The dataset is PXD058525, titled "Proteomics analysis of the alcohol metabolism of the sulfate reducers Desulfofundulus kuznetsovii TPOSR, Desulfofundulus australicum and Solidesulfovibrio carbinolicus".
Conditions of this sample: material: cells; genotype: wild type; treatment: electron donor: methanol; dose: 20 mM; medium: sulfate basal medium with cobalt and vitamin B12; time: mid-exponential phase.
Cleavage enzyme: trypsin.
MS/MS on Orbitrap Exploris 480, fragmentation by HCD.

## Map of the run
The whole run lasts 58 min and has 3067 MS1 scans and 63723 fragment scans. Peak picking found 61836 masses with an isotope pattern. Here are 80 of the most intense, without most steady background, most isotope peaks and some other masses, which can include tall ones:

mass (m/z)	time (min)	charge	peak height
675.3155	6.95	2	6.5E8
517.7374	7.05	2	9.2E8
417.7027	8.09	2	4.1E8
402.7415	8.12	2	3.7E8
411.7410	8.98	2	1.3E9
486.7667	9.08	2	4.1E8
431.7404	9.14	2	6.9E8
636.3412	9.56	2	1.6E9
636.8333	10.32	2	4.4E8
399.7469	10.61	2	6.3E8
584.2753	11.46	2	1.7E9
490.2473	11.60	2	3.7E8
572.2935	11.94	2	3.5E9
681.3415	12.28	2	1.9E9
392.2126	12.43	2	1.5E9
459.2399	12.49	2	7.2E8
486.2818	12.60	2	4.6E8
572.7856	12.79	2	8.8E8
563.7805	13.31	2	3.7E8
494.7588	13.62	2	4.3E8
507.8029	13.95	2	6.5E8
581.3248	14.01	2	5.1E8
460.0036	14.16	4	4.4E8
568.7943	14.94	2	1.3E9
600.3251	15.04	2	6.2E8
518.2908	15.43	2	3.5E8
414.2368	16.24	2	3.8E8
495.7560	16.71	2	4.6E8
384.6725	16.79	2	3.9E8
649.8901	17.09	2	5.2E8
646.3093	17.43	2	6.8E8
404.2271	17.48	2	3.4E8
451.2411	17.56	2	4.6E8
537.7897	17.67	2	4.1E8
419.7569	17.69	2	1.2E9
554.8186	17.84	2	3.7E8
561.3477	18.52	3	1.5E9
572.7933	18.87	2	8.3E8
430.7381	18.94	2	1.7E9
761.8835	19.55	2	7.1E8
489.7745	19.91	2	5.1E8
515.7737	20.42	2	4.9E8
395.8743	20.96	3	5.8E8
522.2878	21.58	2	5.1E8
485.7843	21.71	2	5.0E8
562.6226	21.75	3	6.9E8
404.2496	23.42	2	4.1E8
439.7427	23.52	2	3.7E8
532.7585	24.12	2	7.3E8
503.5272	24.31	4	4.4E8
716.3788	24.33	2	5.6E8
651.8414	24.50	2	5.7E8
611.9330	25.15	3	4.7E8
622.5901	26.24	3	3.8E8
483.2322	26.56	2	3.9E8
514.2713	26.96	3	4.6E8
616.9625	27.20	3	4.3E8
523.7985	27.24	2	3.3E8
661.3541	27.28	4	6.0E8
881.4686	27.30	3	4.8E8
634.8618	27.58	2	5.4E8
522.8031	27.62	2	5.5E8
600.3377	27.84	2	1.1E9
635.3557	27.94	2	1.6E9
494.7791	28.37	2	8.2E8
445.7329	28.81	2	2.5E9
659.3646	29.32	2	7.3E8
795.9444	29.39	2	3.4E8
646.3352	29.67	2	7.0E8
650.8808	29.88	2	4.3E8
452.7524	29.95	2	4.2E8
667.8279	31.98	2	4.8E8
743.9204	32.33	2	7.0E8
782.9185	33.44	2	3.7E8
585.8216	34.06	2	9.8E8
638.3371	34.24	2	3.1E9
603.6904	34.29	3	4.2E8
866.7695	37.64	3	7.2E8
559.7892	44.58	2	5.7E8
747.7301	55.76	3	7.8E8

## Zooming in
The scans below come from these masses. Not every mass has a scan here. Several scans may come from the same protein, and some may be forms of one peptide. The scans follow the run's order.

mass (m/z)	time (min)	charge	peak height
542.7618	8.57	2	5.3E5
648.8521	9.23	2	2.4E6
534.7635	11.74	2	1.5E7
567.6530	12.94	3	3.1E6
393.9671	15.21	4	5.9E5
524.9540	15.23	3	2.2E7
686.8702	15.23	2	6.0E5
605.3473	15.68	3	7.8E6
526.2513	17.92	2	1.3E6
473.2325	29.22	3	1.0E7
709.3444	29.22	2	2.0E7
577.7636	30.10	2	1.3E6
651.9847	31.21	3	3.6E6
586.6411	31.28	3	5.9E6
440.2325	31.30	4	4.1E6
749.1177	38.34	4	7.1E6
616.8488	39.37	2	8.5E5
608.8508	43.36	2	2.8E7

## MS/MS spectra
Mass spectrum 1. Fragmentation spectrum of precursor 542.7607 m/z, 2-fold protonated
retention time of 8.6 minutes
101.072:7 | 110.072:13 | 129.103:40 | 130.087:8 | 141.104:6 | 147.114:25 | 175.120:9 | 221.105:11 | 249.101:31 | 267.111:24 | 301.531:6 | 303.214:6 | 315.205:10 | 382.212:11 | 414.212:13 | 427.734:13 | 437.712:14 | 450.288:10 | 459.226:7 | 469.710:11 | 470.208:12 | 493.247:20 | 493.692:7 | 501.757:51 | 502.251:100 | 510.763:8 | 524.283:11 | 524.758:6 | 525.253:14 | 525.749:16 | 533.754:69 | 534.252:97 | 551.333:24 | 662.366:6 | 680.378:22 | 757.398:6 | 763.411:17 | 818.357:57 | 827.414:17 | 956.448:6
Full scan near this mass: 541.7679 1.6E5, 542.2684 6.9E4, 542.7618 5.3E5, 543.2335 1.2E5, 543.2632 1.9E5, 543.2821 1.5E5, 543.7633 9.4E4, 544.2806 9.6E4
Interpreted peaks: 147.114 y1+, 303.214 y2+, 450.288 y3+, 551.333 y4+, 680.378 y5+, 827.414 y6+, 414.212 y6++, 956.448 y7+, 469.710 b7++, 129.103 y1-H2O+, 130.087 y1-NH3+, 662.366 y5-H2O+, 763.411 y6-CH4SO+, 382.212 y6-CH4SO++, 101.072 a1+, 510.763 prec-CH4SO++, 533.754 prec-H2O++, 534.252 prec-NH3++, 470.208 b7++ M+1
Proposed peptide: QEM(+15.99)ETFRK (prob. 0.99)
Source protein: Phosphoenolpyruvate synthase (C3Y92_12885, A0A4P6HLI7, Solidesulfovibrio carbinolicus)

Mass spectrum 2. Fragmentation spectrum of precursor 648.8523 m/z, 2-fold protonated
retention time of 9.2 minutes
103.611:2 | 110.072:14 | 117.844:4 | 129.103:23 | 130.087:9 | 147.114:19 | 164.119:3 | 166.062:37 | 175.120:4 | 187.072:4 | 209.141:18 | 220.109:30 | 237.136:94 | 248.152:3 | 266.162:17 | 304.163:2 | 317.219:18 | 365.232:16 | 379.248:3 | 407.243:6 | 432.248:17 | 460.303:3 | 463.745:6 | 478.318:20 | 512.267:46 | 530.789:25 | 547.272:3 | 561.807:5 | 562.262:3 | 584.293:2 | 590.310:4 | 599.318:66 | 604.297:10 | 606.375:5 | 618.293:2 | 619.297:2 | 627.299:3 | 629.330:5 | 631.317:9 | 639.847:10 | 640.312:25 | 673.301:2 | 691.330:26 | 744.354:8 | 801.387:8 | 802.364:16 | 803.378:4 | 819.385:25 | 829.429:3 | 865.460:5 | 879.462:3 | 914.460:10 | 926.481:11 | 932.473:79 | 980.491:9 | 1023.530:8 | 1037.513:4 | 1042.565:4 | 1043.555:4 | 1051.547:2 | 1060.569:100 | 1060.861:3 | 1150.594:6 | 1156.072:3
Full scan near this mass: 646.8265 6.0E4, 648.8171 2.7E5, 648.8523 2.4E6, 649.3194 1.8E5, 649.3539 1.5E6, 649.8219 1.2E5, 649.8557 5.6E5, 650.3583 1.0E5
Interpreted peaks: 147.114 y1+, 317.219 y3+, 432.248 y4+, 547.272 y5+, 604.297 y6+, 691.330 y7+, 819.385 y8+, 932.473 y9+, 1060.569 y10+, 530.789 y10++, 599.318 y11++, 237.136 b2+, 365.232 b3+, 478.318 b4+, 606.375 b5+, 865.460 b8+, 980.491 b9+, 1037.513 b10+, 1150.594 b11+, 129.103 y1-H2O+, 130.087 y1-NH3+, 802.364 y8-NH3+, 914.460 y9-H2O+, 1042.565 y10-H2O+, 590.310 y11-H2O++, 460.303 b4-H2O+, 209.141 a2+, 639.847 prec-H2O++, 266.162 int HK, 379.248 int HKL, 110.072 imm H
Proposed peptide: VHKLQSGDDGLK (prob. 0.99)
Source protein: Phosphoenolpyruvate synthase (C3Y92_12885, A0A4P6HLI7, Solidesulfovibrio carbinolicus)

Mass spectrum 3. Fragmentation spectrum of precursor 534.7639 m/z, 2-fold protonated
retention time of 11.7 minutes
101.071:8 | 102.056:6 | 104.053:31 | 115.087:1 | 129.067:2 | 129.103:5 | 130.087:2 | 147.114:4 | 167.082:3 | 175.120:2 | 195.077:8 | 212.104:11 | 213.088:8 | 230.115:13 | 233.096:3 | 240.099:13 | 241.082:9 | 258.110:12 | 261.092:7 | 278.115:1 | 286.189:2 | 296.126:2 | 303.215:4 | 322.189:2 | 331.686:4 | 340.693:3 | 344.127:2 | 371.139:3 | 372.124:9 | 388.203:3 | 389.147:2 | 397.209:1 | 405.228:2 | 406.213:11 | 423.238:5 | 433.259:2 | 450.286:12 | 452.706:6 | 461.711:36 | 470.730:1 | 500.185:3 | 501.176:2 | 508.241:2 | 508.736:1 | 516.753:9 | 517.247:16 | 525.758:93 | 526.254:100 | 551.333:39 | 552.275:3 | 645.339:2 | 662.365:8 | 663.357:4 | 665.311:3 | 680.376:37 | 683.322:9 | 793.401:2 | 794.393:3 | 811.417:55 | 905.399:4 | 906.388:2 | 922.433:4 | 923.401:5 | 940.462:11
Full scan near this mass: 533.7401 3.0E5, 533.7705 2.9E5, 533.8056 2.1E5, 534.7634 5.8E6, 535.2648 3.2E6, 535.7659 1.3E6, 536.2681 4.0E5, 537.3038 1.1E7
Against scan 1, the neutral mass is about 15.99 Da lighter. Shared peaks include that scan's y1+, y2+, y3+, y4+ and y5+. Moved by the same mass, divided by the ion's charge: scan 1's b7++ to 461.711, y6+ to 811.417, y6++ to 406.213, y7+ to 940.462.
Interpreted peaks: 147.114 y1+, 303.215 y2+, 450.286 y3+, 551.333 y4+, 680.376 y5+, 340.693 y5++, 811.417 y6+, 406.213 y6++, 940.462 y7+, 470.730 y7++, 258.110 b2+, 389.147 b3+, 461.711 b7++, 129.103 y1-H2O+, 130.087 y1-NH3+, 286.189 y2-NH3+, 433.259 y3-NH3+, 662.365 y5-H2O+, 331.686 y5-H2O++, 793.401 y6-H2O+, 794.393 y6-NH3+, 397.209 y6-H2O++, 240.099 b2-H2O+, 241.082 b2-NH3+, 371.139 b3-H2O+, 372.124 b3-NH3+, 500.185 b4-H2O+, 452.706 b7-H2O++, 101.071 a1+, 230.115 a2+, 525.758 prec-H2O++, 526.254 prec-NH3++, 233.096 int EM-CO, 261.092 int EM, 405.228 int TFR, 102.056 imm E, 104.053 imm M
Proposed peptide: QEMETFRK (prob. 0.99)
Source protein: Phosphoenolpyruvate synthase (C3Y92_12885, A0A4P6HLI7, Solidesulfovibrio carbinolicus)

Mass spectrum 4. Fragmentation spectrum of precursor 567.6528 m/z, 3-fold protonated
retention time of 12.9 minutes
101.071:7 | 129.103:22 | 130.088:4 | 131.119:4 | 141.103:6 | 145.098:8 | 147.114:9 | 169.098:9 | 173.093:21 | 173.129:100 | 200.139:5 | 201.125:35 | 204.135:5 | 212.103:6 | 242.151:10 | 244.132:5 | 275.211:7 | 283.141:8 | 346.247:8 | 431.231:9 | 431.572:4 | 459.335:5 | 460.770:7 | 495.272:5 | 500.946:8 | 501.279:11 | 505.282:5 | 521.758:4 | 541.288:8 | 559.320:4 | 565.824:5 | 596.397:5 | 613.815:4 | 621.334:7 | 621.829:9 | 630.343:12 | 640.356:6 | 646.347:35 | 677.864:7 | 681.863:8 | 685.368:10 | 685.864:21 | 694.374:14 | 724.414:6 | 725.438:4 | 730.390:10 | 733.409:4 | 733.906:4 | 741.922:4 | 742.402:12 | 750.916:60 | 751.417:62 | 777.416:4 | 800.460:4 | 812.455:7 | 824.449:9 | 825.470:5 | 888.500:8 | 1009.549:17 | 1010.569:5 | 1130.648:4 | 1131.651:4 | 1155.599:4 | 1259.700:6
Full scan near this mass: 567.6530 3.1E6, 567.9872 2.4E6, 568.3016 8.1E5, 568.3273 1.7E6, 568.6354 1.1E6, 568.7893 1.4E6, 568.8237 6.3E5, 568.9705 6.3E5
Interpreted peaks: 147.114 y1+, 275.211 y2+, 346.247 y3+, 459.335 y4+, 596.397 y5+, 725.438 y6+, 888.500 y7+, 1130.648 y9+, 565.824 y9++, 1259.700 y10+, 630.343 y10++, 694.374 y11++, 750.916 y12++, 500.946 y12+++, 800.460 y13++, 201.125 b2+, 129.103 y1-H2O+, 130.088 y1-NH3+, 621.334 y10-H2O++, 621.829 y10-NH3++, 685.368 y11-H2O++, 685.864 y11-NH3++, 741.922 y12-H2O++, 742.402 y12-NH3++, 173.129 a2+, 200.139 int AK, 242.151 int LQ, 101.071 imm Q, 501.279 y12+++ M+1, 751.417 y12++ M+1, 1131.651 y9+ M+1
Proposed peptide: TVLQENKYEHIAKK (prob. 0.99)
Source protein: Phosphoenolpyruvate synthase (C3Y92_12885, A0A4P6HLI7, Solidesulfovibrio carbinolicus)

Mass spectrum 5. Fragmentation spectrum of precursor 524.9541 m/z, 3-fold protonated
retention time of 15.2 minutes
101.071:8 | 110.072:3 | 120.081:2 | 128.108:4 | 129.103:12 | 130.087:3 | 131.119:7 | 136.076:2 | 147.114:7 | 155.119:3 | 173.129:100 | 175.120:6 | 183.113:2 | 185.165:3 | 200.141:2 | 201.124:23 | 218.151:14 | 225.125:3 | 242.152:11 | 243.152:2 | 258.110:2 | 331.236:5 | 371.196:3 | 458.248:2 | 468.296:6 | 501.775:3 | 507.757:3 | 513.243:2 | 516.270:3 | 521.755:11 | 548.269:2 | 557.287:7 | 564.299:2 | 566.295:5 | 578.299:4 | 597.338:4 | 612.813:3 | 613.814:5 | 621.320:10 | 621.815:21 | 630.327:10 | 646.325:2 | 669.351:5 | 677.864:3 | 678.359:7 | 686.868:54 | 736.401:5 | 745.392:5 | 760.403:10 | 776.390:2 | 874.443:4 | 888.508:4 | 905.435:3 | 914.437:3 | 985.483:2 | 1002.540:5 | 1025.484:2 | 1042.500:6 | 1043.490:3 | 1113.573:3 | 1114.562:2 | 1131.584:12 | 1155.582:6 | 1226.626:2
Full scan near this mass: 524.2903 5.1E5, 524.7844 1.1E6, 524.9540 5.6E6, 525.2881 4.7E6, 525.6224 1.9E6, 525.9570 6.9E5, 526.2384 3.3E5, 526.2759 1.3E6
Compared with scan 4, the neutral mass is about 128.10 Da lighter. Recurring here: scan 4's b2+ and y1+. Shifted by that mass: that scan's y3+ to 218.151 (y2+ here), y4+ to 331.236 (y3+ here), y5+ to 468.296 (y4+ here), y6+ to 597.338 (y5+ here), y7+ to 760.403 (y6+ here).
Interpreted peaks: 147.114 y1+, 218.151 y2+, 331.236 y3+, 468.296 y4+, 597.338 y5+, 760.403 y6+, 1002.540 y8+, 501.775 y8++, 1131.584 y9+, 566.295 y9++, 630.327 y10++, 686.868 y11++, 458.248 y11+++, 736.401 y12++, 201.124 b2+, 621.815 b10++, 678.359 b11++, 129.103 y1-H2O+, 130.087 y1-NH3+, 200.141 y2-H2O+, 1113.573 y9-H2O+, 1114.562 y9-NH3+, 557.287 y9-H2O++, 621.320 y10-H2O++, 677.864 y11-H2O++, 183.113 b2-H2O+, 612.813 b10-H2O++, 669.351 b11-H2O++, 173.129 a2+, 242.152 int LQ, 258.110 int QE, 371.196 int LQE, 101.071 imm Q, 110.072 imm H, 136.076 imm Y
Proposed peptide: TVLQENKYEHIAK (prob. 0.99)
Source protein: Phosphoenolpyruvate synthase (C3Y92_12885, A0A4P6HLI7, Solidesulfovibrio carbinolicus)

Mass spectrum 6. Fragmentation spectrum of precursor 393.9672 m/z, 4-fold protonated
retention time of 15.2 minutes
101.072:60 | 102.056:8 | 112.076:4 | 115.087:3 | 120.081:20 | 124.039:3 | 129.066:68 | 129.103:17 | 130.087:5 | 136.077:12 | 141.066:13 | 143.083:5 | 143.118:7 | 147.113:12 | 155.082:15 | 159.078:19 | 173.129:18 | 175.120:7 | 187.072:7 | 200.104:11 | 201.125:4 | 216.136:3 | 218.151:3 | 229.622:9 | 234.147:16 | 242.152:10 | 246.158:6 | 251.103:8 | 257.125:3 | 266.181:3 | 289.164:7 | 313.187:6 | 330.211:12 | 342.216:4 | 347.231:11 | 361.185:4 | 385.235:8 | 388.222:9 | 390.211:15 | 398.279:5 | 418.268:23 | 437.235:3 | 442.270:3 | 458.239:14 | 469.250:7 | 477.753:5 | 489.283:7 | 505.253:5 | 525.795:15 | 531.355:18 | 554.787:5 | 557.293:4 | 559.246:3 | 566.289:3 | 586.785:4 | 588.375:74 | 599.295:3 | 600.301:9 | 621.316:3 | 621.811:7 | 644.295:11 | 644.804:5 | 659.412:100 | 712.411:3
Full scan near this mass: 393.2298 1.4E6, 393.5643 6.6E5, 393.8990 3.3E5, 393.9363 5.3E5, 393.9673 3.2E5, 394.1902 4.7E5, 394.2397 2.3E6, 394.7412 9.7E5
The same neutral mass as scan 5, at another charge and at about the same time. Shared peaks include that scan's b2+, b10++, y1+, y2+, y9++ and y11+++.
Interpreted peaks: 147.113 y1+, 218.151 y2+, 566.289 y9++, 458.239 y11+++, 201.125 b2+, 442.270 b4+, 621.811 b10++, 129.103 y1-H2O+, 130.087 y1-NH3+, 557.293 y9-H2O++, 621.316 y10-H2O++, 173.129 a2+, 101.072 imm Q, 102.056 imm E, 136.077 imm Y
Proposed peptide: TVLQENKYEHIAK (prob. 0.90)
Source protein: Phosphoenolpyruvate synthase (C3Y92_12885, A0A4P6HLI7, Solidesulfovibrio carbinolicus)
Looks chimeric with: GAAGLALSK/2 at m/z 394.24, with 129.066 b2+, 200.104 b3+, 234.147 y2+, 257.125 b4+, 347.231 y3+, 418.268 y4+, 531.355 y5+, 588.375 y6+, 659.412 y7+

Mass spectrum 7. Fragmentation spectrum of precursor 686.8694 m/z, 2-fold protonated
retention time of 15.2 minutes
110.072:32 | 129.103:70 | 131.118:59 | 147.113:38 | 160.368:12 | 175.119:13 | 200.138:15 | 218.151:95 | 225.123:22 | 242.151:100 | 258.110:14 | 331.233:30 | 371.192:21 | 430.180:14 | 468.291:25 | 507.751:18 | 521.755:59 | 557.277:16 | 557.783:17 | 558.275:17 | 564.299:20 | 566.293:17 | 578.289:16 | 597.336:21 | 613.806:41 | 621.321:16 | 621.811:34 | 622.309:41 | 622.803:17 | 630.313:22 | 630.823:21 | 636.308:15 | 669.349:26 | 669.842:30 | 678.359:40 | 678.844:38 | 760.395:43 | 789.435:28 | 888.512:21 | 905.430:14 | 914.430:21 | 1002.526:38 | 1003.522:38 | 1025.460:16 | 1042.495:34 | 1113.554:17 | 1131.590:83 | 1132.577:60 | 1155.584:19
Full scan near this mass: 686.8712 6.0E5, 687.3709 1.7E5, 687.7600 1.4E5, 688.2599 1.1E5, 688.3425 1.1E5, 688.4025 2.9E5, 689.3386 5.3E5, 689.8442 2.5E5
Against scan 6, this peptide measures about 200.12 Da lighter. The two peak together, so the shorter may have broken off the longer in the ion source. The peaks in common include scan 6's y1+, y2+ and y9++. Shifted by that mass, divided by the ion's charge: scan 6's b4+ to 242.151 (b2+ here), b10++ to 521.755 (b8++ here).
Interpreted peaks: 147.113 y1+, 218.151 y2+, 331.233 y3+, 468.291 y4+, 597.336 y5+, 760.395 y6+, 1002.526 y8+, 1131.590 y9+, 566.293 y9++, 630.313 y10++, 242.151 b2+, 371.192 b3+, 905.430 b7+, 1042.495 b8+, 521.755 b8++, 1155.584 b9+, 578.289 b9++, 613.806 b10++, 129.103 y1-H2O+, 200.138 y2-H2O+, 1113.554 y9-H2O+, 557.783 y9-NH3++, 621.321 y10-H2O++, 621.811 y10-NH3++, 225.123 b2-NH3+, 1025.460 b8-NH3+, 678.359 prec-NH3++, 258.110 int QE, 110.072 imm H, 622.309 y10-NH3++ M+1, 1003.522 y8+ M+1
Proposed peptide: LQENKYEHIAK (prob. 0.99)
Source protein: Phosphoenolpyruvate synthase (C3Y92_12885, A0A4P6HLI7, Solidesulfovibrio carbinolicus)

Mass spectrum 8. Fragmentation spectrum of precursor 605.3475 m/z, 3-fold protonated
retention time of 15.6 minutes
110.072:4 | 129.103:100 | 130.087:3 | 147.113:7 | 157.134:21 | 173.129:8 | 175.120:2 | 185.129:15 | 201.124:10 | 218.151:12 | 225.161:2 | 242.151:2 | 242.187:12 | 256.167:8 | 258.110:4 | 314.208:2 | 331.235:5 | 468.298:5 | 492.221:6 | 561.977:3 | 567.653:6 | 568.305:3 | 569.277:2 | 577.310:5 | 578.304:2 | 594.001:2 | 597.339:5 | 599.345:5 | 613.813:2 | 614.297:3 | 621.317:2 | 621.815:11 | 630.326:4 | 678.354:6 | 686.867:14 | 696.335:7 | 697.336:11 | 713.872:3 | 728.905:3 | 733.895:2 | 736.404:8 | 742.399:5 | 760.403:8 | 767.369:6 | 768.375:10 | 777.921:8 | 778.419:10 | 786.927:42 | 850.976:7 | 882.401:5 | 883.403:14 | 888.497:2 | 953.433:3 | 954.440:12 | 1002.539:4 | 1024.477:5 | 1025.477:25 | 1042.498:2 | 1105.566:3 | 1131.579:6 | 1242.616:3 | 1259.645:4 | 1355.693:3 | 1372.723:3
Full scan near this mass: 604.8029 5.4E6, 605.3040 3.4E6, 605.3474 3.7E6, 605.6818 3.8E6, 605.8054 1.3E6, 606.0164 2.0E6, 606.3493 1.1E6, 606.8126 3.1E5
Against scan 5, this peptide measures about 241.18 Da heavier. The peaks in common include that scan's y4+, y5+, y6+, y8+, y9+, y10++, y11++ and y12++. Shifted by that mass, divided by the ion's charge: that scan's b10++ to 742.399 (b12++ here).
Interpreted peaks: 147.113 y1+, 218.151 y2+, 331.235 y3+, 468.298 y4+, 597.339 y5+, 760.403 y6+, 888.497 y7+, 1002.539 y8+, 1131.579 y9+, 1259.645 y10+, 630.326 y10++, 1372.723 y11+, 686.867 y11++, 736.404 y12++, 786.927 y13++, 850.976 y14++, 567.653 y14+++, 242.187 b2+, 742.399 b12++, 129.103 y1-H2O+, 130.087 y1-NH3+, 201.124 y2-NH3+, 314.208 y3-NH3+, 1242.616 y10-NH3+, 621.317 y10-H2O++, 621.815 y10-NH3++, 1355.693 y11-NH3+, 678.354 y11-NH3++, 777.921 y13-H2O++, 778.419 y13-NH3++, 225.161 b2-NH3+, 733.895 b12-NH3++, 599.345 prec-H2O+++, 242.151 int LQ, 258.110 int QE, 110.072 imm H
Proposed peptide: LKTVLQENKYEHIAK (prob. 0.99)
Source protein: Phosphoenolpyruvate synthase (C3Y92_12885, A0A4P6HLI7, Solidesulfovibrio carbinolicus)
Looks chimeric with: AIAADAGATYER/2 at m/z 604.80, with 175.120 y1+, 185.129 b2+, 256.167 b3+, 696.335 y6+, 767.369 y7+, 882.401 y8+, 953.433 y9+, 1024.477 y10+

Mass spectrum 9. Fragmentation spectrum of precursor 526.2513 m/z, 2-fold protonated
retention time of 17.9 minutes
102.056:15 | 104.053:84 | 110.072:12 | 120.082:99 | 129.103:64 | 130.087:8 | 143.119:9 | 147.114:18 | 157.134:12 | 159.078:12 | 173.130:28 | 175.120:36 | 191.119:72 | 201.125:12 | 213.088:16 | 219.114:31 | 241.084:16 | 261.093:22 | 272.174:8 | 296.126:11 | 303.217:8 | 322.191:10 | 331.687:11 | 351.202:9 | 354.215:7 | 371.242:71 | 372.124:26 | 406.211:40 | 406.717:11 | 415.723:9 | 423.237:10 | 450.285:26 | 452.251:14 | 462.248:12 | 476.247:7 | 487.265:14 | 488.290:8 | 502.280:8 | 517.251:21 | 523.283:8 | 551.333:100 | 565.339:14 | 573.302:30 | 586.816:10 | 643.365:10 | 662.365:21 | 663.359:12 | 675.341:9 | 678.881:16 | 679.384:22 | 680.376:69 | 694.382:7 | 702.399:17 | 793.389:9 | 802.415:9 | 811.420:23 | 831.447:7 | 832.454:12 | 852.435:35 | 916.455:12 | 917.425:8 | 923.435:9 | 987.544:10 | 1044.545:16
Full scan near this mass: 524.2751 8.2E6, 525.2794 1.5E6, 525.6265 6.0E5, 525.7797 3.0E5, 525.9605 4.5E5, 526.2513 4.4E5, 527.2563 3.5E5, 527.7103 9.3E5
Against scan 3, the neutral mass is about 17.03 Da lighter. Recurring here: that scan's y1+, y2+, y3+, y4+, y5+, y6+ and y6++. Shifted by that mass: that scan's b2+ to 241.084, b3+ to 372.124.
Interpreted peaks: 147.114 y1+, 303.217 y2+, 450.285 y3+, 551.333 y4+, 680.376 y5+, 811.420 y6+, 406.211 y6++, 241.084 b2+, 372.124 b3+, 129.103 y1-H2O+, 130.087 y1-NH3+, 662.365 y5-H2O+, 331.687 y5-H2O++, 923.435 y7-NH3+, 213.088 a2+, 517.251 prec-H2O++, 261.093 int EM, 102.056 imm E, 104.053 imm M, 120.082 imm F
Proposed peptide: (-17.03)-QEMETFRK (prob. 0.99)
Source protein: Phosphoenolpyruvate synthase (C3Y92_12885, A0A4P6HLI7, Solidesulfovibrio carbinolicus)

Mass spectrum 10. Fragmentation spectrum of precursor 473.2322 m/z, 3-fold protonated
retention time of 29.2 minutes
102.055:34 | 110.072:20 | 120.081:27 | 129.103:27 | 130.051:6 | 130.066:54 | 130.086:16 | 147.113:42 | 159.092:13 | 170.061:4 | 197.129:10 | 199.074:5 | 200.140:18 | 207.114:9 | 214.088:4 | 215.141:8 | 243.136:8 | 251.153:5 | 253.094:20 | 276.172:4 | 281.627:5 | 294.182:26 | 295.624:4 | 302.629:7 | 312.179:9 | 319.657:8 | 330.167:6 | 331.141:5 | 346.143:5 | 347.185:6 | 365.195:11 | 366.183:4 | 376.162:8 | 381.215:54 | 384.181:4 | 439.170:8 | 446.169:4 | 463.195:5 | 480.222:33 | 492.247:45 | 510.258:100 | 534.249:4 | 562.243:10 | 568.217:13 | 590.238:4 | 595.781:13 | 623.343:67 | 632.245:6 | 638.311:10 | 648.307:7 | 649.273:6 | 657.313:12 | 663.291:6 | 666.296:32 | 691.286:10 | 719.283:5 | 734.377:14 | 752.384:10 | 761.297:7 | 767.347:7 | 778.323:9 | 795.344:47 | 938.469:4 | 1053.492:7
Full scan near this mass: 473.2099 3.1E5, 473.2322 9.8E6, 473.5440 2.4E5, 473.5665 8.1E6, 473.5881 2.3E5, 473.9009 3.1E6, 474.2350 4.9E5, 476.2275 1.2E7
Interpreted peaks: 147.113 y1+, 294.182 y2+, 381.215 y3+, 510.258 y4+, 623.343 y5+, 312.179 y5++, 752.384 y6+, 938.469 y7+, 1053.492 y8+, 595.781 y9++, 365.195 b3+, 480.222 b4+, 666.296 b5+, 795.344 b6+, 129.103 y1-H2O+, 130.086 y1-NH3+, 276.172 y2-H2O+, 492.247 y4-H2O+, 734.377 y6-H2O+, 347.185 b3-H2O+, 463.195 b4-NH3+, 649.273 b5-NH3+, 778.323 b6-NH3+, 200.140 a2+, 638.311 a5+, 767.347 a6+, 215.141 int EI-CO, 243.136 int EI, 251.153 int IH, 253.094 int HD, 330.167 int IES, 568.217 int HDWE, 102.055 imm E, 110.072 imm H, 120.081 imm F, 159.092 imm W
Proposed peptide: NIHDWEIESFK (prob. 0.99)
Source protein: Phosphoenolpyruvate synthase (C3Y92_12885, A0A4P6HLI7, Solidesulfovibrio carbinolicus)

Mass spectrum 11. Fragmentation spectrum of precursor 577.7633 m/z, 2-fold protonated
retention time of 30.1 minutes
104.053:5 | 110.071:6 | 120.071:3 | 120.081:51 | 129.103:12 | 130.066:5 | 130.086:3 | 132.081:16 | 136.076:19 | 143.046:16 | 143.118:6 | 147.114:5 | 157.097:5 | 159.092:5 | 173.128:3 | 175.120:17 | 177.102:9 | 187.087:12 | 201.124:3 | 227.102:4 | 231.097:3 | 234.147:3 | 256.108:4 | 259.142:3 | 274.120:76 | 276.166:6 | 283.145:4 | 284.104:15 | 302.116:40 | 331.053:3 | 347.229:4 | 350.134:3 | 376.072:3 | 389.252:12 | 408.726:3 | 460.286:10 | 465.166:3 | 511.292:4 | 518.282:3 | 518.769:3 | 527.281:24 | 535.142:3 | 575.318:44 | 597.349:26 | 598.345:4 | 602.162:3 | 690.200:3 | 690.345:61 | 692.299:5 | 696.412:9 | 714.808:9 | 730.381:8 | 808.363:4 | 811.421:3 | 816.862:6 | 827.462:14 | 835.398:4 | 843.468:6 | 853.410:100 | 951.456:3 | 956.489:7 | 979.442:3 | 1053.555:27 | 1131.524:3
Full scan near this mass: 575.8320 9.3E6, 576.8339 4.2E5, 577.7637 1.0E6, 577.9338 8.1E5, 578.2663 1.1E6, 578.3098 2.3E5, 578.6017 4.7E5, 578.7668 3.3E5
Interpreted peaks: 175.120 y1+, 276.166 y2+, 389.252 y3+, 575.318 y5+, 690.345 y6+, 853.410 y7+, 302.116 b2+, 259.142 y2-NH3+, 835.398 y7-H2O+, 284.104 b2-H2O+, 274.120 a2+, 465.166 int YDGE, 136.076 imm Y, 159.092 imm W
Proposed peptide: DWYDGELTR (prob. 0.99)
Source protein: Phosphoenolpyruvate synthase (C3Y92_12885, A0A4P6HLI7, Solidesulfovibrio carbinolicus)

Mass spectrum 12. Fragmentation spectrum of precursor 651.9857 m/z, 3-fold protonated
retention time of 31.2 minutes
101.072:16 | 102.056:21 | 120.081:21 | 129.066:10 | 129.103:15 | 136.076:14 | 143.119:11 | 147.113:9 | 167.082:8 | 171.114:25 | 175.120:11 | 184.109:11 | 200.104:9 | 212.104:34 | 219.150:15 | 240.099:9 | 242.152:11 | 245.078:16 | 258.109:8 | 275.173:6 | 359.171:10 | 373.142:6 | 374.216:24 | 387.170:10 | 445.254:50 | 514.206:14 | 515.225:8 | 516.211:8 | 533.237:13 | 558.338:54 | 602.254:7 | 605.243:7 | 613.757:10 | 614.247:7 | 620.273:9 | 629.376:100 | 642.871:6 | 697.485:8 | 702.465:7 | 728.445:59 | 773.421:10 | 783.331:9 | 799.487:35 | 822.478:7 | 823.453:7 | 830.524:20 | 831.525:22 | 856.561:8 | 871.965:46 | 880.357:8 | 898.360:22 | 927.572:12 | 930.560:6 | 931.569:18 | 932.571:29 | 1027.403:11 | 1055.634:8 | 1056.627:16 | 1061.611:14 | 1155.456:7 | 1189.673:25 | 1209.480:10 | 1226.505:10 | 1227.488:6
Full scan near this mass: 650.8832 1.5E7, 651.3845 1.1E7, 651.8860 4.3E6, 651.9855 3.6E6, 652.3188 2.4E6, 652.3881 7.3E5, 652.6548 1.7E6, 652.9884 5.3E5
Interpreted peaks: 175.120 y1+, 374.216 y3+, 445.254 y4+, 558.338 y5+, 629.376 y6+, 728.445 y7+, 799.487 y8+, 200.104 b2+, 533.237 b5+, 620.273 b6+, 783.331 b7+, 898.360 b8+, 1027.403 b9+, 1155.456 b10+, 1226.505 b11+, 240.099 b3-NH3+, 387.170 b4-NH3+, 515.225 b5-H2O+, 516.211 b5-NH3+, 602.254 b6-H2O+, 880.357 b8-H2O+, 1209.480 b11-NH3+, 101.072 a1+, 129.066 int AG, 143.119 int AV-CO, 171.114 int AV, 242.152 int AVA, 245.078 int DE, 258.109 int EQ, 102.056 imm E, 120.081 imm F, 136.076 imm Y
Proposed peptide: QAGFESYDEQAVALAAQR (prob. 0.99)
Source protein: Phosphoenolpyruvate synthase (C3Y92_12885, A0A4P6HLI7, Solidesulfovibrio carbinolicus)

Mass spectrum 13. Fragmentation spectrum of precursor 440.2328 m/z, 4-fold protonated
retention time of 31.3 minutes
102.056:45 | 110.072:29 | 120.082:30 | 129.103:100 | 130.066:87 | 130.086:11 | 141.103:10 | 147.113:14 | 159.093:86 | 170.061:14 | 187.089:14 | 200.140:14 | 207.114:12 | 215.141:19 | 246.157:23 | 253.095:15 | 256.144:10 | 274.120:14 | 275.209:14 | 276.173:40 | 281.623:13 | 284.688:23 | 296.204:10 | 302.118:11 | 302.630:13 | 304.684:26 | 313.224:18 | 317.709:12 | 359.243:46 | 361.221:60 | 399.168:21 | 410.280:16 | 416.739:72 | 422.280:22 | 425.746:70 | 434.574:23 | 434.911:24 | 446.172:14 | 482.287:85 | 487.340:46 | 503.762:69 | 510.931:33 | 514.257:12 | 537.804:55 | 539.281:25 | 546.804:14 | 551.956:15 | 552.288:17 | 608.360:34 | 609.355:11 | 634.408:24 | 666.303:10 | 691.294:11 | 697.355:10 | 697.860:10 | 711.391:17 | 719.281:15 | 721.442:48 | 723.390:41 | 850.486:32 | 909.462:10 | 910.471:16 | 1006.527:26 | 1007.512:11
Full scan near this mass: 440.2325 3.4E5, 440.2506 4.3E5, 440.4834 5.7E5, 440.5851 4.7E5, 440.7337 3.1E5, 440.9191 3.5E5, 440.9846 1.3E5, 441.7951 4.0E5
Compared with scan 10, this peptide measures about 340.23 Da heavier. Shared peaks include that scan's b5+. Shifted by that mass, divided by the ion's charge: that scan's y1+ to 487.340 (y4+ here), y2+ to 634.408 (y5+ here), y3+ to 721.442 (y6+ here), y4+ to 850.486 (y7+ here), y5++ to 482.287 (y8++ here).
Interpreted peaks: 246.157 y2+, 359.243 y3+, 487.340 y4+, 634.408 y5+, 317.709 y5++, 721.442 y6+, 361.221 y6++, 850.486 y7+, 425.746 y7++, 482.287 y8++, 546.804 y9++, 697.355 y11++, 510.931 y12+++, 666.303 b5+, 416.739 y7-H2O++, 537.804 y9-H2O++, 200.140 a2+, 253.095 int HD, 276.173 int FK, 313.224 int KLA, 102.056 imm E, 110.072 imm H, 120.082 imm F, 159.093 imm W, 697.860 y11++ M+1
Proposed peptide: NIHDWEIESFKLAR (prob. 0.99)
Source protein: Phosphoenolpyruvate synthase (C3Y92_12885, A0A4P6HLI7, Solidesulfovibrio carbinolicus)

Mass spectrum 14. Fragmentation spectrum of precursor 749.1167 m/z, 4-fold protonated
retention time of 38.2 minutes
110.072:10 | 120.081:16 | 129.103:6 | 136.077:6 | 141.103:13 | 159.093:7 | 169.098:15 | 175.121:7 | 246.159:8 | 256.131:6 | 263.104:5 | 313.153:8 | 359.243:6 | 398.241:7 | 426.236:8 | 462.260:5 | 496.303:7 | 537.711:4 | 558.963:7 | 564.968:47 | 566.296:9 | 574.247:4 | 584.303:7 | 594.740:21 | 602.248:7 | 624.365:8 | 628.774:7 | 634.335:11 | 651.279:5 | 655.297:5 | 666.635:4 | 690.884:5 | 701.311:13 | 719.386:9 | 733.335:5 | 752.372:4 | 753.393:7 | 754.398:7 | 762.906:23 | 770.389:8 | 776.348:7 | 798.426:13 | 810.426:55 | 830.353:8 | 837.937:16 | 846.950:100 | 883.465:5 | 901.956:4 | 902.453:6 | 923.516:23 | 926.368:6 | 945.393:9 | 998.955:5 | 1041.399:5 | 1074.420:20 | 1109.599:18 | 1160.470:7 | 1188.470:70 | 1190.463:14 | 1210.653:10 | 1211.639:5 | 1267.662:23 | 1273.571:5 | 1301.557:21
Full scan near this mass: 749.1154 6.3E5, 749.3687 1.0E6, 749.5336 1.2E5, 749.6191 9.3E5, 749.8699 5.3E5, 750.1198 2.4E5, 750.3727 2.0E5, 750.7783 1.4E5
Interpreted peaks: 175.121 y1+, 246.159 y2+, 359.243 y3+, 496.303 y4+, 624.365 y5+, 753.393 y6+, 810.426 y7+, 923.516 y8+, 462.260 y8++, 1109.599 y9+, 1210.653 y10+, 1267.662 y11+, 634.335 y11++, 690.884 y12++, 719.386 y13++, 762.906 y14++, 798.426 y15++, 846.950 y16++, 564.968 y16+++, 263.104 b2+, 602.248 b5+, 701.311 b6+, 830.353 b7+, 945.393 b8+, 1074.420 b9+, 537.711 b9++, 1188.470 b10+, 594.740 b10++, 1301.557 b11+, 651.279 b11++, 754.398 y14-NH3++, 837.937 y16-H2O++, 574.247 a5+, 1160.470 a10+, 141.103 int PA-CO, 169.098 int PA, 256.131 int PAS, 313.153 int PASG, 426.236 int PASGL, 110.072 imm H, 120.081 imm F, 159.093 imm W
Proposed peptide: FDMAHVEDENIPASGLGTWLGEQHLAR (prob. 0.99)
Source protein: Phosphoenolpyruvate synthase (C3Y92_12885, A0A4P6HLI7, Solidesulfovibrio carbinolicus)

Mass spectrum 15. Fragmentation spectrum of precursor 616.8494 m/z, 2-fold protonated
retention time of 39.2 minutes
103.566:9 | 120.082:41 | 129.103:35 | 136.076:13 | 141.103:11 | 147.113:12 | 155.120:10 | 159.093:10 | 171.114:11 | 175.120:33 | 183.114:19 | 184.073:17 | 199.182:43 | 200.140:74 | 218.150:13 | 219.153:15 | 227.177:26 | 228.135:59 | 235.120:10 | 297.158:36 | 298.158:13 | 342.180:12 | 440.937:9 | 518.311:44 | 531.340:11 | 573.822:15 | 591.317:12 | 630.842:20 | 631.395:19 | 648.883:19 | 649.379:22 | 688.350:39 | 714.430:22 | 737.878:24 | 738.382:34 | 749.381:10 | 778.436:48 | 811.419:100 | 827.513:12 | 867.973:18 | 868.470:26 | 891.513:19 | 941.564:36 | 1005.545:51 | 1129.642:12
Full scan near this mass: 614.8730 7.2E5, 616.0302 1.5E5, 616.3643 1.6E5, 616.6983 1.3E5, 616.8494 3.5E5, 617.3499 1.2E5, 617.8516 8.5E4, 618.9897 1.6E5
Interpreted peaks: 175.120 y1+, 518.311 y4+, 631.395 y5+, 778.436 y6+, 891.513 y7+, 228.135 b2+, 342.180 b3+, 714.430 y6-CH4SO+, 827.513 y7-CH4SO+, 941.564 y8-CH4SO+, 200.140 a2+, 120.082 imm F
Proposed peptide: NLNIM(+15.99)LPFVR (prob. 0.99)
Source protein: Phosphoenolpyruvate synthase (C3Y92_12885, A0A4P6HLI7, Solidesulfovibrio carbinolicus)

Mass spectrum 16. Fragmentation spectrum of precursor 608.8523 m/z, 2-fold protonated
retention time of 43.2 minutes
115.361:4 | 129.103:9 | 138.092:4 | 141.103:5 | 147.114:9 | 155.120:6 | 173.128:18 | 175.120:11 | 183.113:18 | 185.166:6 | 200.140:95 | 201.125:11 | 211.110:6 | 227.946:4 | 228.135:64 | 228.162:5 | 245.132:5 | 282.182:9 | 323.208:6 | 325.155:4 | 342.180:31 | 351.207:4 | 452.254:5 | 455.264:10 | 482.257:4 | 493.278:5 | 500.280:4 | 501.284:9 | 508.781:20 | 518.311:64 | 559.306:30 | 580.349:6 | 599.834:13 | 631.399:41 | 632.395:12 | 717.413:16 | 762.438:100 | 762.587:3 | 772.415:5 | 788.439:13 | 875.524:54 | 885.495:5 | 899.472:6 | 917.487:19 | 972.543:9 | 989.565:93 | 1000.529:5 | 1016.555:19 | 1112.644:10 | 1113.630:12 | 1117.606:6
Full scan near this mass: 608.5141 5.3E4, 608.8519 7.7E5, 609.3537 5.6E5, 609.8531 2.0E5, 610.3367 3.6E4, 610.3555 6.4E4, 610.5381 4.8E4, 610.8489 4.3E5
Compared with scan 15, the neutral mass is about 15.99 Da lighter. Shared peaks include that scan's b2+, b3+, y1+, y4+ and y5+. Shifted by that mass: scan 15's y6+ to 762.438, y7+ to 875.524.
Interpreted peaks: 175.120 y1+, 518.311 y4+, 631.399 y5+, 762.438 y6+, 875.524 y7+, 989.565 y8+, 228.135 b2+, 342.180 b3+, 455.264 b4+, 501.284 y4-NH3+, 972.543 y8-NH3+, 211.110 b2-NH3+, 325.155 b3-NH3+, 200.140 a2+, 245.132 int IM
Proposed peptide: NLNIMLPFVR (prob. 0.99)
Source protein: Phosphoenolpyruvate synthase (C3Y92_12885, A0A4P6HLI7, Solidesulfovibrio carbinolicus)

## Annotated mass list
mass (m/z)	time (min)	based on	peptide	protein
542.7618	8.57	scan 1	QEM(+15.99)ETFRK	Phosphoenolpyruvate synthase (A0A4P6HLI7)
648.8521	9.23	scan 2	VHKLQSGDDGLK	Phosphoenolpyruvate synthase (A0A4P6HLI7)
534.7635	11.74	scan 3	QEMETFRK	Phosphoenolpyruvate synthase (A0A4P6HLI7)
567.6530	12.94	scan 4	TVLQENKYEHIAKK	Phosphoenolpyruvate synthase (A0A4P6HLI7)
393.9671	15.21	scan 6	TVLQENKYEHIAK	Phosphoenolpyruvate synthase (A0A4P6HLI7)
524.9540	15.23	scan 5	TVLQENKYEHIAK	Phosphoenolpyruvate synthase (A0A4P6HLI7)
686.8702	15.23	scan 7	LQENKYEHIAK	Phosphoenolpyruvate synthase (A0A4P6HLI7)
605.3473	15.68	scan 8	LKTVLQENKYEHIAK	Phosphoenolpyruvate synthase (A0A4P6HLI7)
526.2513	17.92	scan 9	(-17.03)-QEMETFRK	Phosphoenolpyruvate synthase (A0A4P6HLI7)
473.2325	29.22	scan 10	NIHDWEIESFK	Phosphoenolpyruvate synthase (A0A4P6HLI7)
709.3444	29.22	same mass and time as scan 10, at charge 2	NIHDWEIESFK	Phosphoenolpyruvate synthase (A0A4P6HLI7)
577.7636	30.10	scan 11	DWYDGELTR	Phosphoenolpyruvate synthase (A0A4P6HLI7)
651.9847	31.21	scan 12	QAGFESYDEQAVALAAQR	Phosphoenolpyruvate synthase (A0A4P6HLI7)
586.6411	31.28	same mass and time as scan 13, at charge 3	NIHDWEIESFKLAR	Phosphoenolpyruvate synthase (A0A4P6HLI7)
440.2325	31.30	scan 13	NIHDWEIESFKLAR	Phosphoenolpyruvate synthase (A0A4P6HLI7)
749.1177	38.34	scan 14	FDMAHVEDENIPASGLGTWLGEQHLAR	Phosphoenolpyruvate synthase (A0A4P6HLI7)
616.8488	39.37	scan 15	NLNIM(+15.99)LPFVR	Phosphoenolpyruvate synthase (A0A4P6HLI7)
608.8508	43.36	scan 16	NLNIMLPFVR	Phosphoenolpyruvate synthase (A0A4P6HLI7)

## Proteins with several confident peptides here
- Scans 1, 2, 3, 4, 5, 6, 7, 8, 9, 10, 11, 12, 13, 14, 15 and 16: 12 peptides of Phosphoenolpyruvate synthase (C3Y92_12885, A0A4P6HLI7, Solidesulfovibrio carbinolicus). These scans cover residues 900-913, 920-929, 944-955, 1066-1108, 1117-1125, 1144-1151 and 1174-1191 of its 1195 residues.